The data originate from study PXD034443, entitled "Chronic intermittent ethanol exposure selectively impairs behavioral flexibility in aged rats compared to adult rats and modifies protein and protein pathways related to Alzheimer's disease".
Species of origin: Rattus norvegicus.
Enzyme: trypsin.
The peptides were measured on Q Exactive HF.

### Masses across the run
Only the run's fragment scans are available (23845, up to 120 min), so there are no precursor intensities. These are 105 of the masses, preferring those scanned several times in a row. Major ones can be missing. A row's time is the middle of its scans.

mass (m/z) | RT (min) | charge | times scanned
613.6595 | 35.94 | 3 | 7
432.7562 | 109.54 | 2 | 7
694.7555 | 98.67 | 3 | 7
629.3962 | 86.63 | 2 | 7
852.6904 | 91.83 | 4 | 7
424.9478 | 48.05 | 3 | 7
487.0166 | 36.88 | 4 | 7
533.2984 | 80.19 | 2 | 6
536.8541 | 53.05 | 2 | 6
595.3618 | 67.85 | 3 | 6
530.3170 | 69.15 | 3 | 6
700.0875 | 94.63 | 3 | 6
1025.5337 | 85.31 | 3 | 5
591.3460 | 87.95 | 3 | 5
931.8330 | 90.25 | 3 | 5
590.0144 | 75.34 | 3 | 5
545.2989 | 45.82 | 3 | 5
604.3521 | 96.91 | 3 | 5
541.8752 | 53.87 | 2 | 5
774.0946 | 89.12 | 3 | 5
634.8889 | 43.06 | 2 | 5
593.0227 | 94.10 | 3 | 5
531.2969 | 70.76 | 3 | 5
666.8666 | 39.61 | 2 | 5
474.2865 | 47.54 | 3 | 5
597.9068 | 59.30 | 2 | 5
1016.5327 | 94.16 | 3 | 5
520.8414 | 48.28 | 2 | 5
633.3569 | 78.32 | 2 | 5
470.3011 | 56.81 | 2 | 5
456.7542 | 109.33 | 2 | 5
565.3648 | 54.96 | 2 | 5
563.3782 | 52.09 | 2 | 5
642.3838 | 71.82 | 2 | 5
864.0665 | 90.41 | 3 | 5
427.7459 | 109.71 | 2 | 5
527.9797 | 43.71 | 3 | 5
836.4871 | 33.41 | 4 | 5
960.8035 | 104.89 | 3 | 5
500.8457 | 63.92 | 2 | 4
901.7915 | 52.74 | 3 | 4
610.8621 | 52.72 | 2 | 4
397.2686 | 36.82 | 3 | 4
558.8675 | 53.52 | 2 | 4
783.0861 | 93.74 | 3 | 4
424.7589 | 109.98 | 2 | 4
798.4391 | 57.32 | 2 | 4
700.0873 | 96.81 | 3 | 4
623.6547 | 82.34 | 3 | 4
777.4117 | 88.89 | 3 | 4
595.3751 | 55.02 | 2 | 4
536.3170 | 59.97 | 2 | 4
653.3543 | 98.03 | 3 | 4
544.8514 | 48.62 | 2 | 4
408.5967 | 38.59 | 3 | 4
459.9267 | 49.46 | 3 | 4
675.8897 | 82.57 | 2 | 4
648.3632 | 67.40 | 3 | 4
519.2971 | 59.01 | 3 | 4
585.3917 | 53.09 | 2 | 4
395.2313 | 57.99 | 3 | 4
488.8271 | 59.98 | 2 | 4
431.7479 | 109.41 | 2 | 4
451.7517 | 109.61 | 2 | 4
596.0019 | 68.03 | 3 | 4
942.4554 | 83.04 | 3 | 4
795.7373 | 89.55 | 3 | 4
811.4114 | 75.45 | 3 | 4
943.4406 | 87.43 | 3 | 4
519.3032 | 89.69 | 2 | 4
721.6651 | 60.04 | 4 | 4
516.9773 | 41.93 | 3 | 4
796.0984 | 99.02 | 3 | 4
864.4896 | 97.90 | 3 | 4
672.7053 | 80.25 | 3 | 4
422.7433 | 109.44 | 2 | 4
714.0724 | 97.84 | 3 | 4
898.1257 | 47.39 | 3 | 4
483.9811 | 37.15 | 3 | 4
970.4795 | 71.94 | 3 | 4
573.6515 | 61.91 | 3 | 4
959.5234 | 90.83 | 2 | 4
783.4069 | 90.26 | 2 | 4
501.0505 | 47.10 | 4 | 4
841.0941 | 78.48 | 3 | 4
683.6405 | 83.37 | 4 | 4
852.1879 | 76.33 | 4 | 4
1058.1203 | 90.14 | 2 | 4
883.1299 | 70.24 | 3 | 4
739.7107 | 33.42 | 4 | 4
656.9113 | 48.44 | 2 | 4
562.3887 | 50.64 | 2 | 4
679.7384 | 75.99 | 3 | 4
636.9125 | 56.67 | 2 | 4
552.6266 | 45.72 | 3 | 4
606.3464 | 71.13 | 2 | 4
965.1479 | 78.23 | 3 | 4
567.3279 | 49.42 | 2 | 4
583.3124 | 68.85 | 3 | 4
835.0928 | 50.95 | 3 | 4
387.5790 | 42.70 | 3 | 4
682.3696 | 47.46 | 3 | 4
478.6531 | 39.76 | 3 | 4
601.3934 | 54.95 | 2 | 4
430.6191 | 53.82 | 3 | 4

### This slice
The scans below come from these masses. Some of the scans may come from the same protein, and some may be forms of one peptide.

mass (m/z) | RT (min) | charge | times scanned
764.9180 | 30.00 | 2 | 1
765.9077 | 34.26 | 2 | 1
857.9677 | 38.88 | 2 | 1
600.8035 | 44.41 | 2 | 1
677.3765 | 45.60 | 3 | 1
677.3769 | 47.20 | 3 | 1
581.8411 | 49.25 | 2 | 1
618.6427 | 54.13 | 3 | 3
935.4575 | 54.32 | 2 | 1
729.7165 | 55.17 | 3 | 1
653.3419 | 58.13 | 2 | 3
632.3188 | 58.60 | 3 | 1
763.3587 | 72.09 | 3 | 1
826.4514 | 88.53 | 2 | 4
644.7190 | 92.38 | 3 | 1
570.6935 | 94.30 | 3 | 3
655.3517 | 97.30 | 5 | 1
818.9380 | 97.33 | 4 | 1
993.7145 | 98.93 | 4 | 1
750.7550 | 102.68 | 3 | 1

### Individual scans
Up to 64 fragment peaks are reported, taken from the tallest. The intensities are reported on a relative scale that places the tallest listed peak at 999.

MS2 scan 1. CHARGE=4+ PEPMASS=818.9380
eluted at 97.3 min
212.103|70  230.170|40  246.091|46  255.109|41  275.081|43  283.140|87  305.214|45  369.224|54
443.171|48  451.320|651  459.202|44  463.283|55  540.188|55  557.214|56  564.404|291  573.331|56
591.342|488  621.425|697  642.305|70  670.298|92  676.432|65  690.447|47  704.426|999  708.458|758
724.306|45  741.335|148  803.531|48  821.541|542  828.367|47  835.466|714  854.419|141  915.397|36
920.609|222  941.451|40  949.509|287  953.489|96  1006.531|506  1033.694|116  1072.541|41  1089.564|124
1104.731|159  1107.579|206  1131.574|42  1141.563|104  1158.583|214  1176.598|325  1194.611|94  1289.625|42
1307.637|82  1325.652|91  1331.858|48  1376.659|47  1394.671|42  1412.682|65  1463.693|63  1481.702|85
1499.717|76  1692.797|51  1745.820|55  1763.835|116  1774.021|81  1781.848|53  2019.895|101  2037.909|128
Assigned peaks:
451.32 → y1
564.40 → y2
621.43 → y3
708.46 → y4
821.54 → y5
920.61 → y6
1033.69 → y7
1104.73 → y8
1331.86 → y11
1774.02 → y15
463.28 → b2
591.34 → b3
704.43 → b4
835.47 → b5
949.51 → b6
1006.53 → b7
1107.58 → b8
1194.61 → b9
1325.65 → b10
1412.68 → b11
1499.72 → b12
1781.85 → b15
690.45 → y4-H2O
803.53 → y5-H2O
573.33 → b3-H2O
1089.56 → b8-H2O
1176.60 → b9-H2O
1307.64 → b10-H2O
1394.67 → b11-H2O
1481.70 → b12-H2O
1692.80 → b14-H2O
1763.84 → b15-H2O
2037.91 → b18-H2O
676.43 → a4
212.10 → internal-PN
246.09 → internal-MN
275.08 → internal-C[+57.0215]GG
283.14 → internal-PNA
443.17 → internal-PNAC[+57.0215]
557.21 → internal-PNAC[+57.0215]GG
305.21 → whole tag
Top hit: [+304.2071]-GTQLMNGTSMSSPNAC[+57.0215]GGIALVLSGLK[+304.2071]
Estimated confidence: confident
Other candidates: none found

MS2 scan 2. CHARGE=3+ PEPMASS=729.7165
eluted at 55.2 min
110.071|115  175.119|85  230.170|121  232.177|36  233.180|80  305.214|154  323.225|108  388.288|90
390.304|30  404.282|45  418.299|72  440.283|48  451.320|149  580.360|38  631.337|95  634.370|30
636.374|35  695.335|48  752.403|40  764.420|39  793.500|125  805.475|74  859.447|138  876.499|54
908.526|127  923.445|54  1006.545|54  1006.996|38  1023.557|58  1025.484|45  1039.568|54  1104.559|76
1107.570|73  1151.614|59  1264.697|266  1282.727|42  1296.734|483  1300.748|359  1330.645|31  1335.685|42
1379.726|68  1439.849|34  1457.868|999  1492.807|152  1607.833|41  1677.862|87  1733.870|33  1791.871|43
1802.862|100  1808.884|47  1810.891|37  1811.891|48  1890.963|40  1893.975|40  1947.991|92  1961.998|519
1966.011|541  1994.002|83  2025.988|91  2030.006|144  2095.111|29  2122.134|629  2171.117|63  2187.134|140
Assigned peaks:
175.12 → y1
793.50 → y3
908.53 → y4
1023.56 → y5
1151.61 → y6
1264.70 → y7
1379.73 → y8
1492.81 → y9
1607.83 → y10
695.34 → b4
923.45 → b6
1808.88 → y12-NH3
631.34 → b4-CH4SO
859.45 → b6-CH4SO
1330.65 → b10-CH4SO
2187.13 → parent
305.21 → whole tag
Top hit: [+304.2071]-GM[+15.9949]ADIDIQDDK[+304.2071]WR
Estimated confidence: confident
Other candidates: none found

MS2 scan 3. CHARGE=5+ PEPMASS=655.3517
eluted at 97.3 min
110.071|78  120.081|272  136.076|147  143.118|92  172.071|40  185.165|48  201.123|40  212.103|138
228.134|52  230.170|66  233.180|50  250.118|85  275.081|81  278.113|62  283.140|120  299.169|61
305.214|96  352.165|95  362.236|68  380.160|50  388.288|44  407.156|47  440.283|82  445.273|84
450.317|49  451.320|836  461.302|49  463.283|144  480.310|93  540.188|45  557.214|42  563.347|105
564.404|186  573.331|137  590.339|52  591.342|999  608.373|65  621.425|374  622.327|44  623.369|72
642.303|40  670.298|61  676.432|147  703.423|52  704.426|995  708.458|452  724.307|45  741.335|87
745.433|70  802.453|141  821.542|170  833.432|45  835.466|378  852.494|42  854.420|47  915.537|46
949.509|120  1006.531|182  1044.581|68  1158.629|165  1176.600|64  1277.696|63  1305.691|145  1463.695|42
The same neutral mass as scan 1, at another charge and at about the same time. The peaks in common include scan 1's b5, b6, b7, y1, y2, y3, y4 and y5.
Assigned peaks:
451.32 → y1
564.40 → y2
621.43 → y3
708.46 → y4
821.54 → y5
362.24 → b1
463.28 → b2
591.34 → b3
704.43 → b4
835.47 → b5
949.51 → b6
1006.53 → b7
445.27 → b2-H2O
573.33 → b3-H2O
1176.60 → b9-H2O
563.35 → a3
676.43 → a4
172.07 → internal-NG
201.12 → internal-LS
212.10 → internal-PN
228.13 → internal-GGI
275.08 → internal-C[+57.0215]GG
283.14 → internal-PNA
299.17 → internal-GGIA
557.21 → internal-PNAC[+57.0215]GG
305.21 → whole tag
Top hit: [+304.2071]-GTQLMNGTSMSSPNAC[+57.0215]GGIALVLSGLK[+304.2071]
Estimated confidence: fairly confident
Other candidates: none found

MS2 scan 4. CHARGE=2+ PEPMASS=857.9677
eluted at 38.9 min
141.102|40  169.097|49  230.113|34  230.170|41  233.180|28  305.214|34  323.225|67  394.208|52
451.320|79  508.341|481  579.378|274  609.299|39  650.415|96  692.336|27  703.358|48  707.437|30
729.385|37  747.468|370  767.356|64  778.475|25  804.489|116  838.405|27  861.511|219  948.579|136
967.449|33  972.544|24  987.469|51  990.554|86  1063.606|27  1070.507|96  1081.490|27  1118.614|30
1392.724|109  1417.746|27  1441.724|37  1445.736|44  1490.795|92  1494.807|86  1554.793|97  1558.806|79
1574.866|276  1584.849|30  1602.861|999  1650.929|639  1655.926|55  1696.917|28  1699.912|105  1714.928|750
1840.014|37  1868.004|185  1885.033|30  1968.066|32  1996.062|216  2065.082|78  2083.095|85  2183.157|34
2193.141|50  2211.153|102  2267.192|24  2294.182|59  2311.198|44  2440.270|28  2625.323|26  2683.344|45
Assigned peaks:
451.32 → y1
508.34 → y2
707.44 → y4
778.48 → y5
948.58 → y7
1063.61 → y8
767.36 → b4
703.36 → b4-CH4SO
1714.93 → parent
305.21 → whole tag
Top hit: [+304.2071]-AEM[+15.9949]N[+0.9840]GLAAQGK[+304.2071]
Estimated confidence: tentative
Other candidates: [+304.2071]-AEM[+15.9949]N[+0.9840]GLAQAGK[+304.2071] (doubtful)
The order of two neighbouring residues is in doubt.

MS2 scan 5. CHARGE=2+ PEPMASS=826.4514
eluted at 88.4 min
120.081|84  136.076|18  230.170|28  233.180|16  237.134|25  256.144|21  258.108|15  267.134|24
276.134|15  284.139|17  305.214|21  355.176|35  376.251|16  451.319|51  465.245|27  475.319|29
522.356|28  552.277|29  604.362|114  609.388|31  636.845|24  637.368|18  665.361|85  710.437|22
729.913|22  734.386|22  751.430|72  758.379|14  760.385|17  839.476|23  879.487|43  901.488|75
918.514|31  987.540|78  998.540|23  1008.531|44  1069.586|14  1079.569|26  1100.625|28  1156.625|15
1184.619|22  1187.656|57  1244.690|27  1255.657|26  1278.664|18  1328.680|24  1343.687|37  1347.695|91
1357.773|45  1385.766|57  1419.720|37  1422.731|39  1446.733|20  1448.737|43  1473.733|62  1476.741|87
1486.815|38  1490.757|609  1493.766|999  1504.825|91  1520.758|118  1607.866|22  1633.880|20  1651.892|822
Assigned peaks:
267.13 → y2
734.39 → y6
987.54 → y8
1100.63 → y9
1187.66 → y10
465.25 → b1
552.28 → b2
665.36 → b3
918.51 → b5
636.85 → b8++
1385.77 → b9
1486.82 → b10
901.49 → b5-NH3
998.54 → b6-NH3
1184.62 → b7-NH3
1255.66 → b8-NH3
637.37 → a3
1357.77 → a9
1651.89 → parent
120.08 → immonium F
305.21 → whole tag
Top hit: [+304.2071]-C[+57.0215]SLPRPWALTF
Estimated confidence: confident
Other candidates: none found

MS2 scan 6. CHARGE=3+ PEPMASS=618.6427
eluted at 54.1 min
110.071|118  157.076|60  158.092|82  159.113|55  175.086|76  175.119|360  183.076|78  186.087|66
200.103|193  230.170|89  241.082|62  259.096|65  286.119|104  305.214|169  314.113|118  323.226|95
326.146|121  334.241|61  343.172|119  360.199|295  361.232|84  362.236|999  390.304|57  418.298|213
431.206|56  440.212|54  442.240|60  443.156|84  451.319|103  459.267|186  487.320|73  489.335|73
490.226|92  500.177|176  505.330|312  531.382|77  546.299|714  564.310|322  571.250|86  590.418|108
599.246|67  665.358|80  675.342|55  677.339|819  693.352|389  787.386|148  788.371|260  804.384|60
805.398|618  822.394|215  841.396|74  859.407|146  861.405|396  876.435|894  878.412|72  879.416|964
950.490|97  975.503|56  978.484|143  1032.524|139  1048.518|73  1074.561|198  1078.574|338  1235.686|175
Assigned peaks:
175.12 → y1
360.20 → y3
459.27 → y4
546.30 → y5
677.34 → y6
805.40 → y7
876.44 → y8
975.50 → y9
1032.52 → y10
362.24 → b1
564.31 → b2
693.35 → b3
822.39 → b4
879.42 → b5
978.48 → b6
158.09 → y1-NH3
343.17 → y3-NH3
442.24 → y4-NH3
787.39 → y7-H2O
788.37 → y7-NH3
859.41 → y8-NH3
675.34 → b3-H2O
804.38 → b4-H2O
861.41 → b5-H2O
334.24 → a1
665.36 → a3
950.49 → a6
186.09 → internal-GQ
200.10 → internal-AQ
305.21 → whole tag
Top hit: [+304.2071]-GW[+15.9949]EEGVAQMSVGQR
Estimated confidence: fairly confident
Other candidates: none found

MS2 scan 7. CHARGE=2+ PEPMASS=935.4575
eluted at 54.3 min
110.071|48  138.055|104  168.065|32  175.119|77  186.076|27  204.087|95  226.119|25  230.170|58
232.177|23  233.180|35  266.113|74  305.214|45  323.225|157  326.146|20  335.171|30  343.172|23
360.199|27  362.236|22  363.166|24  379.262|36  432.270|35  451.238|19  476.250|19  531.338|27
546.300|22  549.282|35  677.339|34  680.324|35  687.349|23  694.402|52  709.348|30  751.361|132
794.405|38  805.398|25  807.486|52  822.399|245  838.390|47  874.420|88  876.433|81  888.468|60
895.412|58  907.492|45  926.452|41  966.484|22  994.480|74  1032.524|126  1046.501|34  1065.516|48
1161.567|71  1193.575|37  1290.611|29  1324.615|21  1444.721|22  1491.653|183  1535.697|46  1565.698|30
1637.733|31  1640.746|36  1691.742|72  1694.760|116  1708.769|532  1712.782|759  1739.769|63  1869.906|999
Relative to scan 6, the neutral mass is about 15.99 Da heavier. Recurring here: scan 6's b1, y1, y3, y5, y6, y7, y8 and y10. Moved by the same mass: scan 6's b3 to 709.35, b4 to 838.39, b5 to 895.41, b6 to 994.48.
Assigned peaks:
175.12 → y1
360.20 → y3
546.30 → y5
677.34 → y6
805.40 → y7
876.43 → y8
1032.52 → y10
1161.57 → y11
1290.61 → y12
362.24 → b1
709.35 → b3
838.39 → b4
895.41 → b5
994.48 → b6
1065.52 → b7
1193.58 → b8
1324.62 → b9
343.17 → y3-NH3
1491.65 → y13-NH3
966.48 → a6
926.45 → parent-H2O++
1869.91 → parent
305.21 → whole tag
Top hit: [+304.2071]-GW[+31.9898]EEGVAQMSVGQR
Estimated confidence: fairly confident
Other candidates: none found

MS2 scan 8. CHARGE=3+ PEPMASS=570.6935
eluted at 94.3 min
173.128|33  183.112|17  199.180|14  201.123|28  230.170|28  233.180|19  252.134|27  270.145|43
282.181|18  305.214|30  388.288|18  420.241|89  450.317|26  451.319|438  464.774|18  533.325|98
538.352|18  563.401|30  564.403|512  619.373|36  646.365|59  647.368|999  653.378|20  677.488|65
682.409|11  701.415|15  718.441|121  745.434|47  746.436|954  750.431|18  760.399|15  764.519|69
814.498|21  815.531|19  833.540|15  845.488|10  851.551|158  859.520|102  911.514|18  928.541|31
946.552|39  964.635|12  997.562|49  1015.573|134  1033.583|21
Assigned peaks:
451.32 → y1
564.40 → y2
677.49 → y3
764.52 → y4
851.55 → y5
964.64 → y6
420.24 → b1
533.33 → b2
647.37 → b3
746.44 → b4
859.52 → b5
946.55 → b6
1033.58 → b7
833.54 → y5-H2O
928.54 → b6-H2O
1015.57 → b7-H2O
619.37 → a3
718.44 → a4
173.13 → internal-IS-CO
183.11 → internal-IS-H2O
201.12 → internal-IS
305.21 → whole tag
Top hit: [+304.2071]-DLNVISSLLK[+304.2071]
Estimated confidence: confident
Other candidates: none found

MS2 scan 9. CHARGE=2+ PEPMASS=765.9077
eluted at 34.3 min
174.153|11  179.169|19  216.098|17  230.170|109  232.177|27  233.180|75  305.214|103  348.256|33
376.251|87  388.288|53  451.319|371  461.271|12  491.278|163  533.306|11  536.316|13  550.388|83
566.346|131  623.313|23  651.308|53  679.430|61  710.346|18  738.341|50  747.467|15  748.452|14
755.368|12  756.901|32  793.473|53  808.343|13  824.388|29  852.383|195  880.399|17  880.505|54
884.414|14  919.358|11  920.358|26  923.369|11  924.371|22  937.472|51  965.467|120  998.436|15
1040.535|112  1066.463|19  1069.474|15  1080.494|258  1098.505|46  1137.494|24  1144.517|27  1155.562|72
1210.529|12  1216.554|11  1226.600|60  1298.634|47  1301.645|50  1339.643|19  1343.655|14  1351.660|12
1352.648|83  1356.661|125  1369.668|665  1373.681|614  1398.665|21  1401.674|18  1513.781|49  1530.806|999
Assigned peaks:
451.32 → y1
566.35 → y2
679.43 → y3
793.47 → y4
880.51 → y5
1040.54 → y6
1155.56 → y7
376.25 → b1
491.28 → b2
651.31 → b3
738.34 → b4
852.38 → b5
965.47 → b6
1080.49 → b7
348.26 → a1
623.31 → a3
710.35 → a4
824.39 → a5
937.47 → a6
756.90 → parent-H2O++
1530.81 → parent
305.21 → whole tag
Top hit: [+304.2071]-ADC[+57.0215]SNIDK[+304.2071]
Estimated confidence: confident
Other candidates: none found

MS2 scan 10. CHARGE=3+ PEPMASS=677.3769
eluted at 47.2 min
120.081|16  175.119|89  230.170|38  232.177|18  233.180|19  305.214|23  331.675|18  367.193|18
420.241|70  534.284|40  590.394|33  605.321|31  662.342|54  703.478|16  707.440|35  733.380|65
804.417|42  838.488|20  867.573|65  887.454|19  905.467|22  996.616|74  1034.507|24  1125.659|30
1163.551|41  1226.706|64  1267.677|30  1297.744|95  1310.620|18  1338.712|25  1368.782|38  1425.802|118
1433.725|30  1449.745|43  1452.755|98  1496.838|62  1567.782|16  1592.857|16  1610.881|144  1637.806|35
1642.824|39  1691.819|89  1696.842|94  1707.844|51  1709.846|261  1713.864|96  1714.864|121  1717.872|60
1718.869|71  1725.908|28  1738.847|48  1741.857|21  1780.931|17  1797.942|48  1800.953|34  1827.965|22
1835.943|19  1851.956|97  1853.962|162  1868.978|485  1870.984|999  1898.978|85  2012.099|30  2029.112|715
Assigned peaks:
175.12 → y1
867.57 → y4
996.62 → y5
1125.66 → y6
1226.71 → y7
1297.74 → y8
1368.78 → y9
1425.80 → y10
1496.84 → y11
1610.88 → y12
420.24 → b1
534.28 → b2
605.32 → b3
662.34 → b4
733.38 → b5
804.42 → b6
905.47 → b7
1034.51 → b8
1163.55 → b9
1310.62 → b10
590.39 → y2-NH3
703.48 → y3-NH3
1592.86 → y12-H2O
887.45 → b7-H2O
120.08 → immonium F
305.21 → whole tag
Top hit: [+304.2071]-DNAGAATEEFIK[+304.2071]R
Estimated confidence: confident
Other candidates: none found

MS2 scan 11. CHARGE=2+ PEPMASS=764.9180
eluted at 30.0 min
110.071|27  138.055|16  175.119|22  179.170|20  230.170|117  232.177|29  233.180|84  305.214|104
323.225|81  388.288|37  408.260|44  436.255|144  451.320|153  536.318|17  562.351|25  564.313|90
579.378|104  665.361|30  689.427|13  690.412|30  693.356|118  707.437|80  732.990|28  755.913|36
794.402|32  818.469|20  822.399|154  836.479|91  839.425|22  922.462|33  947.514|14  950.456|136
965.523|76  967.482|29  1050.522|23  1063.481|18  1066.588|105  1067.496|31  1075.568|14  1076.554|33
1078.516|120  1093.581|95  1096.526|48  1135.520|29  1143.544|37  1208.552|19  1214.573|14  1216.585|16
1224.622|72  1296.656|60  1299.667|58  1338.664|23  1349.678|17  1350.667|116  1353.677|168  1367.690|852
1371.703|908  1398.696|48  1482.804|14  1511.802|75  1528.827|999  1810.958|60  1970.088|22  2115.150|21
Assigned peaks:
451.32 → y1
579.38 → y2
707.44 → y3
836.48 → y4
965.52 → y5
1093.58 → y6
436.26 → b1
564.31 → b2
693.36 → b3
822.40 → b4
950.46 → b5
1078.52 → b6
562.35 → y2-NH3
689.43 → y3-H2O
690.41 → y3-NH3
818.47 → y4-H2O
947.51 → y5-H2O
1075.57 → y6-H2O
1076.55 → y6-NH3
408.26 → a1
536.32 → a2
665.36 → a3
794.40 → a4
922.46 → a5
1050.52 → a6
755.91 → parent-H2O++
1528.83 → parent
305.21 → whole tag
Top hit: [+304.2071]-MQEEQQK[+304.2071]
Estimated confidence: confident
Other candidates: none found

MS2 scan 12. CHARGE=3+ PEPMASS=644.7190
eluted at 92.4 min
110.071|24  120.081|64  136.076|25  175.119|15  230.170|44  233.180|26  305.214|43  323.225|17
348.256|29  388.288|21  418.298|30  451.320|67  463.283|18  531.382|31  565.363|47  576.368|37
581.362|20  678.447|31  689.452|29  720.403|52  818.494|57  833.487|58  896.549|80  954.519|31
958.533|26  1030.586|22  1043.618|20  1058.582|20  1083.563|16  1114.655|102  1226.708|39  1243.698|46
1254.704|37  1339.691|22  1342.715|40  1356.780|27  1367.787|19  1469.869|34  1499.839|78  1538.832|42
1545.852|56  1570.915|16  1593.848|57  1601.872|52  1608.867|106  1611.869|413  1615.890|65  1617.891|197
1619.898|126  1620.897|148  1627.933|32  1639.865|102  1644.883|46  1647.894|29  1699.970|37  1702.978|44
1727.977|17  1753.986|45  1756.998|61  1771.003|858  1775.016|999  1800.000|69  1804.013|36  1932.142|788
Assigned peaks: no assignments
Top hit: none found

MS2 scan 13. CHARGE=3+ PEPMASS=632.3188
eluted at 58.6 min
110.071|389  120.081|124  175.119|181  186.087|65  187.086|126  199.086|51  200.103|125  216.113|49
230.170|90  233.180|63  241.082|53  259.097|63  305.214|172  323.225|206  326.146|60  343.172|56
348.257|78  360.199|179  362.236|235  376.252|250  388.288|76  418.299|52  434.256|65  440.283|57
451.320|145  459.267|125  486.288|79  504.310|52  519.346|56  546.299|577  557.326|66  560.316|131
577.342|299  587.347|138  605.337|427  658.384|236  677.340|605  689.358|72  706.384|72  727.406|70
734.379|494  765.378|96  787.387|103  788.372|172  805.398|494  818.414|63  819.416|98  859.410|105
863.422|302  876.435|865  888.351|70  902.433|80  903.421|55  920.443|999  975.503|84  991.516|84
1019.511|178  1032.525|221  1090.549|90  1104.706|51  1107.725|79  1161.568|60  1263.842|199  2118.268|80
Assigned peaks:
175.12 → y1
360.20 → y3
459.27 → y4
546.30 → y5
677.34 → y6
805.40 → y7
876.44 → y8
975.50 → y9
1032.53 → y10
1161.57 → y11
362.24 → b1
734.38 → b3
863.42 → b4
920.44 → b5
1019.51 → b6
1090.55 → b7
343.17 → y3-NH3
787.39 → y7-H2O
788.37 → y7-NH3
859.41 → y8-NH3
902.43 → b5-H2O
706.38 → a3
991.52 → a6
186.09 → internal-GQ
200.10 → internal-AQ
305.21 → whole tag
Top hit: [+304.2071]-GWE[+57.0215]EGVAQMSVGQR
Estimated confidence: doubtful
Other candidates: none found

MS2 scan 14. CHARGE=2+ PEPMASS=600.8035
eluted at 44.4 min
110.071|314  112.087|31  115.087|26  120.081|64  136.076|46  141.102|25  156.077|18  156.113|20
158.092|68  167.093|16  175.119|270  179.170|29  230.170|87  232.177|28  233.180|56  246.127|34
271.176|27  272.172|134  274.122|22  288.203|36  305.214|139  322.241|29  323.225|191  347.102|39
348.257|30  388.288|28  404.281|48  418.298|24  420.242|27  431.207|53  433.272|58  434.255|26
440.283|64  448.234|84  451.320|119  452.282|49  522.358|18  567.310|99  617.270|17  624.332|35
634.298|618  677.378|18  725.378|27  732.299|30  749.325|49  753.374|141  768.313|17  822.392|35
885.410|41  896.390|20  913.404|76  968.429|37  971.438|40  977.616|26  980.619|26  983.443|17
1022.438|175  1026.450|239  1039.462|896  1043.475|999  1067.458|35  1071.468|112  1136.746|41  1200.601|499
Assigned peaks:
175.12 → y1
288.20 → y2
448.23 → y3
634.30 → y5
749.33 → y6
452.28 → b1
567.31 → b2
624.33 → b3
753.37 → b4
913.40 → b5
158.09 → y1-NH3
271.18 → y2-NH3
431.21 → y3-NH3
617.27 → y5-NH3
732.30 → y6-NH3
725.38 → a4
885.41 → a5
1200.60 → parent
347.10 → internal-GEC[+57.0215]
112.09 → immonium R-NH3
120.08 → immonium F
305.21 → whole tag
Top hit: [+304.2071]-FDGEC[+57.0215]LR
Estimated confidence: confident
Other candidates: none found

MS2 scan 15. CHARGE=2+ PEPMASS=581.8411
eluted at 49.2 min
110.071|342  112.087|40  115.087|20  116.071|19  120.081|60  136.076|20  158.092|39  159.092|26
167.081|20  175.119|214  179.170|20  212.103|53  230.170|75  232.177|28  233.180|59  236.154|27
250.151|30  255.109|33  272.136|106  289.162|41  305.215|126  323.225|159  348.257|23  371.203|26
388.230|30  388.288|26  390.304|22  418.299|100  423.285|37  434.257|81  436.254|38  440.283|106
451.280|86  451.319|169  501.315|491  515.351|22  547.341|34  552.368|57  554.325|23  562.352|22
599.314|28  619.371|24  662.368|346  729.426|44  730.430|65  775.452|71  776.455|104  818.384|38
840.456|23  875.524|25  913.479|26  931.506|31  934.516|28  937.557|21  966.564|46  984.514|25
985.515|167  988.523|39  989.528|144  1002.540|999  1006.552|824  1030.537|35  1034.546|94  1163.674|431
Assigned peaks:
175.12 → y1
289.16 → y2
388.23 → y3
501.32 → y4
729.43 → y6
434.26 → b1
547.34 → b2
662.37 → b3
775.45 → b4
158.09 → y1-NH3
272.14 → y2-NH3
371.20 → y3-NH3
599.31 → y5-NH3
112.09 → immonium R-NH3
305.22 → whole tag
Top hit: [+304.2071]-EIDLVNR
Estimated confidence: confident
Other candidates: none found

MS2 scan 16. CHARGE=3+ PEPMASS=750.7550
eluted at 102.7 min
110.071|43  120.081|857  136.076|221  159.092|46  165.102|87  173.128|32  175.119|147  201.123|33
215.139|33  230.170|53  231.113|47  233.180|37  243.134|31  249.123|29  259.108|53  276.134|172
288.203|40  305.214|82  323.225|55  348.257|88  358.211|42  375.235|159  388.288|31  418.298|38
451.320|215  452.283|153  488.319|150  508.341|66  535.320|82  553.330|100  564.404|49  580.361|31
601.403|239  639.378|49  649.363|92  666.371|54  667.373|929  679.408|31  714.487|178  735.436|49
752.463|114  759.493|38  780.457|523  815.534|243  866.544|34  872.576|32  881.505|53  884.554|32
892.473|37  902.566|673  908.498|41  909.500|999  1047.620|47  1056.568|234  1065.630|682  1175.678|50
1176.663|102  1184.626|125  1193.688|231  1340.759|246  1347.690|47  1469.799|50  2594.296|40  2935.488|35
Assigned peaks:
175.12 → y1
288.20 → y2
375.24 → y3
488.32 → y4
601.40 → y5
714.49 → y6
815.53 → y7
902.57 → y8
1065.63 → y9
1193.69 → y10
1340.76 → y11
1469.80 → y12
452.28 → b1
553.33 → b2
667.37 → b3
780.46 → b4
909.50 → b5
1056.57 → b6
1184.63 → b7
1347.69 → b8
358.21 → y3-NH3
884.55 → y8-H2O
1047.62 → y9-H2O
1175.68 → y10-H2O
1176.66 → y10-NH3
535.32 → b2-H2O
649.36 → b3-H2O
892.47 → b5-NH3
639.38 → a3
752.46 → a4
881.51 → a5
173.13 → internal-LS-CO
201.12 → internal-LS
215.14 → internal-TL
243.13 → internal-IE
276.13 → internal-FQ
120.08 → immonium F
136.08 → immonium Y
305.21 → whole tag
Top hit: [+304.2071]-FTNIEFQYSTLLLSIR via the M+1 peak
Estimated confidence: confident
Other candidates: none found

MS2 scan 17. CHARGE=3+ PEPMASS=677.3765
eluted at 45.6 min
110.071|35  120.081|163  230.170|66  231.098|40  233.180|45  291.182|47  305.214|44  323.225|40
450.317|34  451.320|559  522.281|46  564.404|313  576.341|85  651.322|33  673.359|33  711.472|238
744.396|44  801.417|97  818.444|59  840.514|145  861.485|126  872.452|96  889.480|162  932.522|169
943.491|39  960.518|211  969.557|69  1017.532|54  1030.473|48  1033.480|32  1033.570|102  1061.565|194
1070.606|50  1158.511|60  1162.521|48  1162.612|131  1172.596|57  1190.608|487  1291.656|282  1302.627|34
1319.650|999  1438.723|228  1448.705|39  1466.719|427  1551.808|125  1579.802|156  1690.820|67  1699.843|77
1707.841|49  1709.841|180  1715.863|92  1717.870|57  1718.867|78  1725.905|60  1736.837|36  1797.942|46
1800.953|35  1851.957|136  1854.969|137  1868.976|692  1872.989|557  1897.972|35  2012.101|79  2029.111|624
Assigned peaks:
451.32 → y1
564.40 → y2
711.47 → y3
840.51 → y4
969.56 → y5
1070.61 → y6
576.34 → b2
818.44 → b5
889.48 → b6
960.52 → b7
1061.57 → b8
1190.61 → b9
1319.65 → b10
1466.72 → b11
1579.80 → b12
1551.81 → y12-H2O
673.36 → b3-NH3
744.40 → b4-NH3
801.42 → b5-NH3
872.45 → b6-NH3
943.49 → b7-NH3
522.28 → b8-H2O++
1172.60 → b9-H2O
1302.63 → b10-NH3
651.32 → b10-H2O++
1448.71 → b11-H2O
861.49 → a6
932.52 → a7
1033.57 → a8
1162.61 → a9
1291.66 → a10
1438.72 → a11
231.10 → internal-TE
120.08 → immonium F
305.21 → whole tag
Top hit: [+304.2071]-RDNAGAATEEFIK[+304.2071]
Estimated confidence: confident
Other candidates: none found

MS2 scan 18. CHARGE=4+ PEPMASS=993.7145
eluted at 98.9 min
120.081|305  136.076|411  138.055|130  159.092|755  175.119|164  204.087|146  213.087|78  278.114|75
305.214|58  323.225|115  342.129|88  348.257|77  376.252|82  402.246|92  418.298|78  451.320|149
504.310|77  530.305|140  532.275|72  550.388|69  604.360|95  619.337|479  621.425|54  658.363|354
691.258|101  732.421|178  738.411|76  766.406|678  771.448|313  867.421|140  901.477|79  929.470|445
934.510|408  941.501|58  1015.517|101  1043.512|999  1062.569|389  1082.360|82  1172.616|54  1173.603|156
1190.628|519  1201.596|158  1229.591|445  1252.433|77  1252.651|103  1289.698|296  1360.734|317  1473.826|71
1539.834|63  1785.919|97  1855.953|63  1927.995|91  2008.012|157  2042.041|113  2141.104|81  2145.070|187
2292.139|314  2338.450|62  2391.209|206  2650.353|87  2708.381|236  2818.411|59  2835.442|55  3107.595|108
Assigned peaks:
175.12 → y1
402.25 → y3
530.31 → y4
658.36 → y5
771.45 → y6
934.51 → y7
1062.57 → y8
1190.63 → y9
1289.70 → y10
1360.73 → y11
1473.83 → y12
376.25 → b1
504.31 → b2
619.34 → b3
766.41 → b4
929.47 → b5
1043.51 → b6
1229.59 → b7
1173.60 → y9-NH3
348.26 → a1
738.41 → a4
901.48 → a5
1015.52 → a6
1201.60 → a7
213.09 → internal-PD
278.11 → internal-YN
342.13 → internal-PDE
691.26 → internal-PDESFD
120.08 → immonium F
136.08 → immonium Y
159.09 → immonium W
305.21 → whole tag
Top hit: [+304.2071]-AQDFYNWPDESFDEM[+15.9949]DSTLAVQQYIQQNIR
Estimated confidence: confident
Other candidates: none found

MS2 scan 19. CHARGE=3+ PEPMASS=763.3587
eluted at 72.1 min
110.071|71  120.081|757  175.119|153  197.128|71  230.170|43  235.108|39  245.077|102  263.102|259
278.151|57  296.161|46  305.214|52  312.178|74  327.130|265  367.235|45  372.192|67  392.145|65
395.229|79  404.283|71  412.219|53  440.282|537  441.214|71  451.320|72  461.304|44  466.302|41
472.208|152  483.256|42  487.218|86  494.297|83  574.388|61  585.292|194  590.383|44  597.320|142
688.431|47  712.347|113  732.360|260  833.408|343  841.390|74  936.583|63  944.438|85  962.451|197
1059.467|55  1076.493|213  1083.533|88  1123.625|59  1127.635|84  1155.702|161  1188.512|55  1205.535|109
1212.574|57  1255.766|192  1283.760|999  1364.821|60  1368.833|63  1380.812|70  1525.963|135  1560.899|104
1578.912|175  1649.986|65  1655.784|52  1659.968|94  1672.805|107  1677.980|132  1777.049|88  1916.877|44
Assigned peaks:
175.12 → y1
312.18 → y2
472.21 → y3
585.29 → y4
732.36 → y5
833.41 → y6
962.45 → y7
1076.49 → y8
1205.54 → y9
1083.53 → b6
1212.57 → b7
944.44 → y7-H2O
1059.47 → y8-NH3
1188.51 → y9-NH3
392.15 → internal-FDE
110.07 → immonium H
120.08 → immonium F
305.21 → whole tag
Top hit: [+304.2071]-Q[-17.0265]IFDEYENETFLC[+57.0215]HR
Estimated confidence: leaning
Other candidates: none found

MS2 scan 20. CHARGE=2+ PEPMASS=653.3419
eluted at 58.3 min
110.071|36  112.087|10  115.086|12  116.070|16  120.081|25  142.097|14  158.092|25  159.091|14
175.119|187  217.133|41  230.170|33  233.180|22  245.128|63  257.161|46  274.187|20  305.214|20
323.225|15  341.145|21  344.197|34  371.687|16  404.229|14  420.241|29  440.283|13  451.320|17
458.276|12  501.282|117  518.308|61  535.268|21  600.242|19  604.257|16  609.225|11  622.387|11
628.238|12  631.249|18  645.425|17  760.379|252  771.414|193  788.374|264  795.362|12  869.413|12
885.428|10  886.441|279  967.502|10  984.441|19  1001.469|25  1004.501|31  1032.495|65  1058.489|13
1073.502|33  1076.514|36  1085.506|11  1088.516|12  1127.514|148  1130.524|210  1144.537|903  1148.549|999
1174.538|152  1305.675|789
Assigned peaks:
175.12 → y1
274.19 → y2
518.31 → y4
771.41 → y7
886.44 → y8
420.24 → b1
535.27 → b2
788.37 → b5
885.43 → b6
1032.50 → b7
158.09 → y1-NH3
257.16 → y2-NH3
404.23 → y3-NH3
501.28 → y4-NH3
869.41 → y8-NH3
760.38 → a5
1004.50 → a7
1305.68 → parent
344.20 → internal-VPF
112.09 → immonium R-NH3
120.08 → immonium F
305.21 → whole tag
Top hit: [+304.2071]-DDN[-17.0265]GVPFVR
Estimated confidence: leaning
Other candidates: none found

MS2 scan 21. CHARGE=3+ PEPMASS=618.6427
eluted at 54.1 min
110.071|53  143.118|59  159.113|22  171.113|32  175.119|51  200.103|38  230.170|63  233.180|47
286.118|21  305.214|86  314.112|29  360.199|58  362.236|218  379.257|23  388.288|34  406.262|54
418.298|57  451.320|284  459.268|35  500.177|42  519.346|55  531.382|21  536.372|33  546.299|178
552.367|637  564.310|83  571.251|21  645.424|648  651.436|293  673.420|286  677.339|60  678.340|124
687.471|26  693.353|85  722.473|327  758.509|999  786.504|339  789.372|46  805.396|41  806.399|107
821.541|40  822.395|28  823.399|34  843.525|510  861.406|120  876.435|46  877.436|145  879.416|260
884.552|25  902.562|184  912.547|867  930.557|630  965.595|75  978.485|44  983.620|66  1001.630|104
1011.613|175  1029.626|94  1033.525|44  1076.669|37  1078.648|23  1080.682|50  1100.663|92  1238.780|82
Assigned peaks:
175.12 → y1
360.20 → y3
459.27 → y4
546.30 → y5
677.34 → y6
805.40 → y7
876.44 → y8
362.24 → b1
564.31 → b2
693.35 → b3
822.40 → b4
879.42 → b5
978.49 → b6
861.41 → b5-H2O
305.21 → whole tag
Top hit: [+304.2071]-GW[+15.9949]EEGVAQMSVGQR
Estimated confidence: tentative
Other candidates: none found

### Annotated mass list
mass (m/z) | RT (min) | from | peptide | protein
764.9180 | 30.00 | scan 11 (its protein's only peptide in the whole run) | [+304.2071]-MQEEQQK[+304.2071] | Elfn2 (rests on one peptide)
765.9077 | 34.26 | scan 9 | [+304.2071]-ADC[+57.0215]SNIDK[+304.2071] | Mob4
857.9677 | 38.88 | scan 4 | [+304.2071]-AEM[+15.9949]N[+0.9840]GLAAQGK[+304.2071] (uncertain) | Aldoc, if the peptide is right
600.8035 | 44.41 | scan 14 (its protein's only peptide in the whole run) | [+304.2071]-FDGEC[+57.0215]LR | Tmeff2 (rests on one peptide)
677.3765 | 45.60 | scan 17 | [+304.2071]-RDNAGAATEEFIK[+304.2071] | Aldoc
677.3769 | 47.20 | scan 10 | [+304.2071]-DNAGAATEEFIK[+304.2071]R | Aldoc
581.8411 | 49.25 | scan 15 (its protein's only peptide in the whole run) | [+304.2071]-EIDLVNR | Cav1 (or a close relative) (rests on one peptide)
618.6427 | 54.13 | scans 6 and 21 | [+304.2071]-GW[+15.9949]EEGVAQMSVGQR | Fkbp1a
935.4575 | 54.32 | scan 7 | [+304.2071]-GW[+31.9898]EEGVAQMSVGQR | Fkbp1a
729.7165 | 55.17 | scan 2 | [+304.2071]-GM[+15.9949]ADIDIQDDK[+304.2071]WR | Arhgap21
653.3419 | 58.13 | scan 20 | [+304.2071]-DDN[-17.0265]GVPFVR (uncertain) | Aldoc, if the peptide is right
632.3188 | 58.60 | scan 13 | [+304.2071]-GWE[+57.0215]EGVAQMSVGQR (only a guess) | Fkbp1a, if the peptide is right
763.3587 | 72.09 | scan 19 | [+304.2071]-Q[-17.0265]IFDEYENETFLC[+57.0215]HR (uncertain) | Mob4, if the peptide is right
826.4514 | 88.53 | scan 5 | [+304.2071]-C[+57.0215]SLPRPWALTF | Aldoc
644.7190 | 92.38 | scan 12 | unassigned | -
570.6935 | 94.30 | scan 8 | [+304.2071]-DLNVISSLLK[+304.2071] | Arhgap21
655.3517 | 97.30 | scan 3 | [+304.2071]-GTQLMNGTSMSSPNAC[+57.0215]GGIALVLSGLK[+304.2071] | Tpp2
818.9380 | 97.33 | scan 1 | [+304.2071]-GTQLMNGTSMSSPNAC[+57.0215]GGIALVLSGLK[+304.2071] | Tpp2
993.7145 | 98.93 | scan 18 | [+304.2071]-AQDFYNWPDESFDEM[+15.9949]DSTLAVQQYIQQNIR | Mob4
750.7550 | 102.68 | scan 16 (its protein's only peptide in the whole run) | [+304.2071]-FTNIEFQYSTLLLSIR via the M+1 peak | Tenm2 (rests on one peptide)

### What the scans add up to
- Scans 2 and 8: 2 peptides of Rho GTPase-activating protein 21 (Arhgap21, A0A8I6GDA1). These scans cover residues 1234-1256 of its 1981 residues.
- Scans 5, 10 and 17: 3 peptides of Fructose-bisphosphate aldolase C (Aldoc, P09117). These scans cover residues 290-300 and 318-331 of its 363 residues. Scans 4 and 20 may belong here too.
- Scans 9 and 18: 2 peptides of MOB-like protein phocein (Mob4, Q9QYW3). These scans cover residues 19-56 of its 225 residues. Scan 19 may belong here too.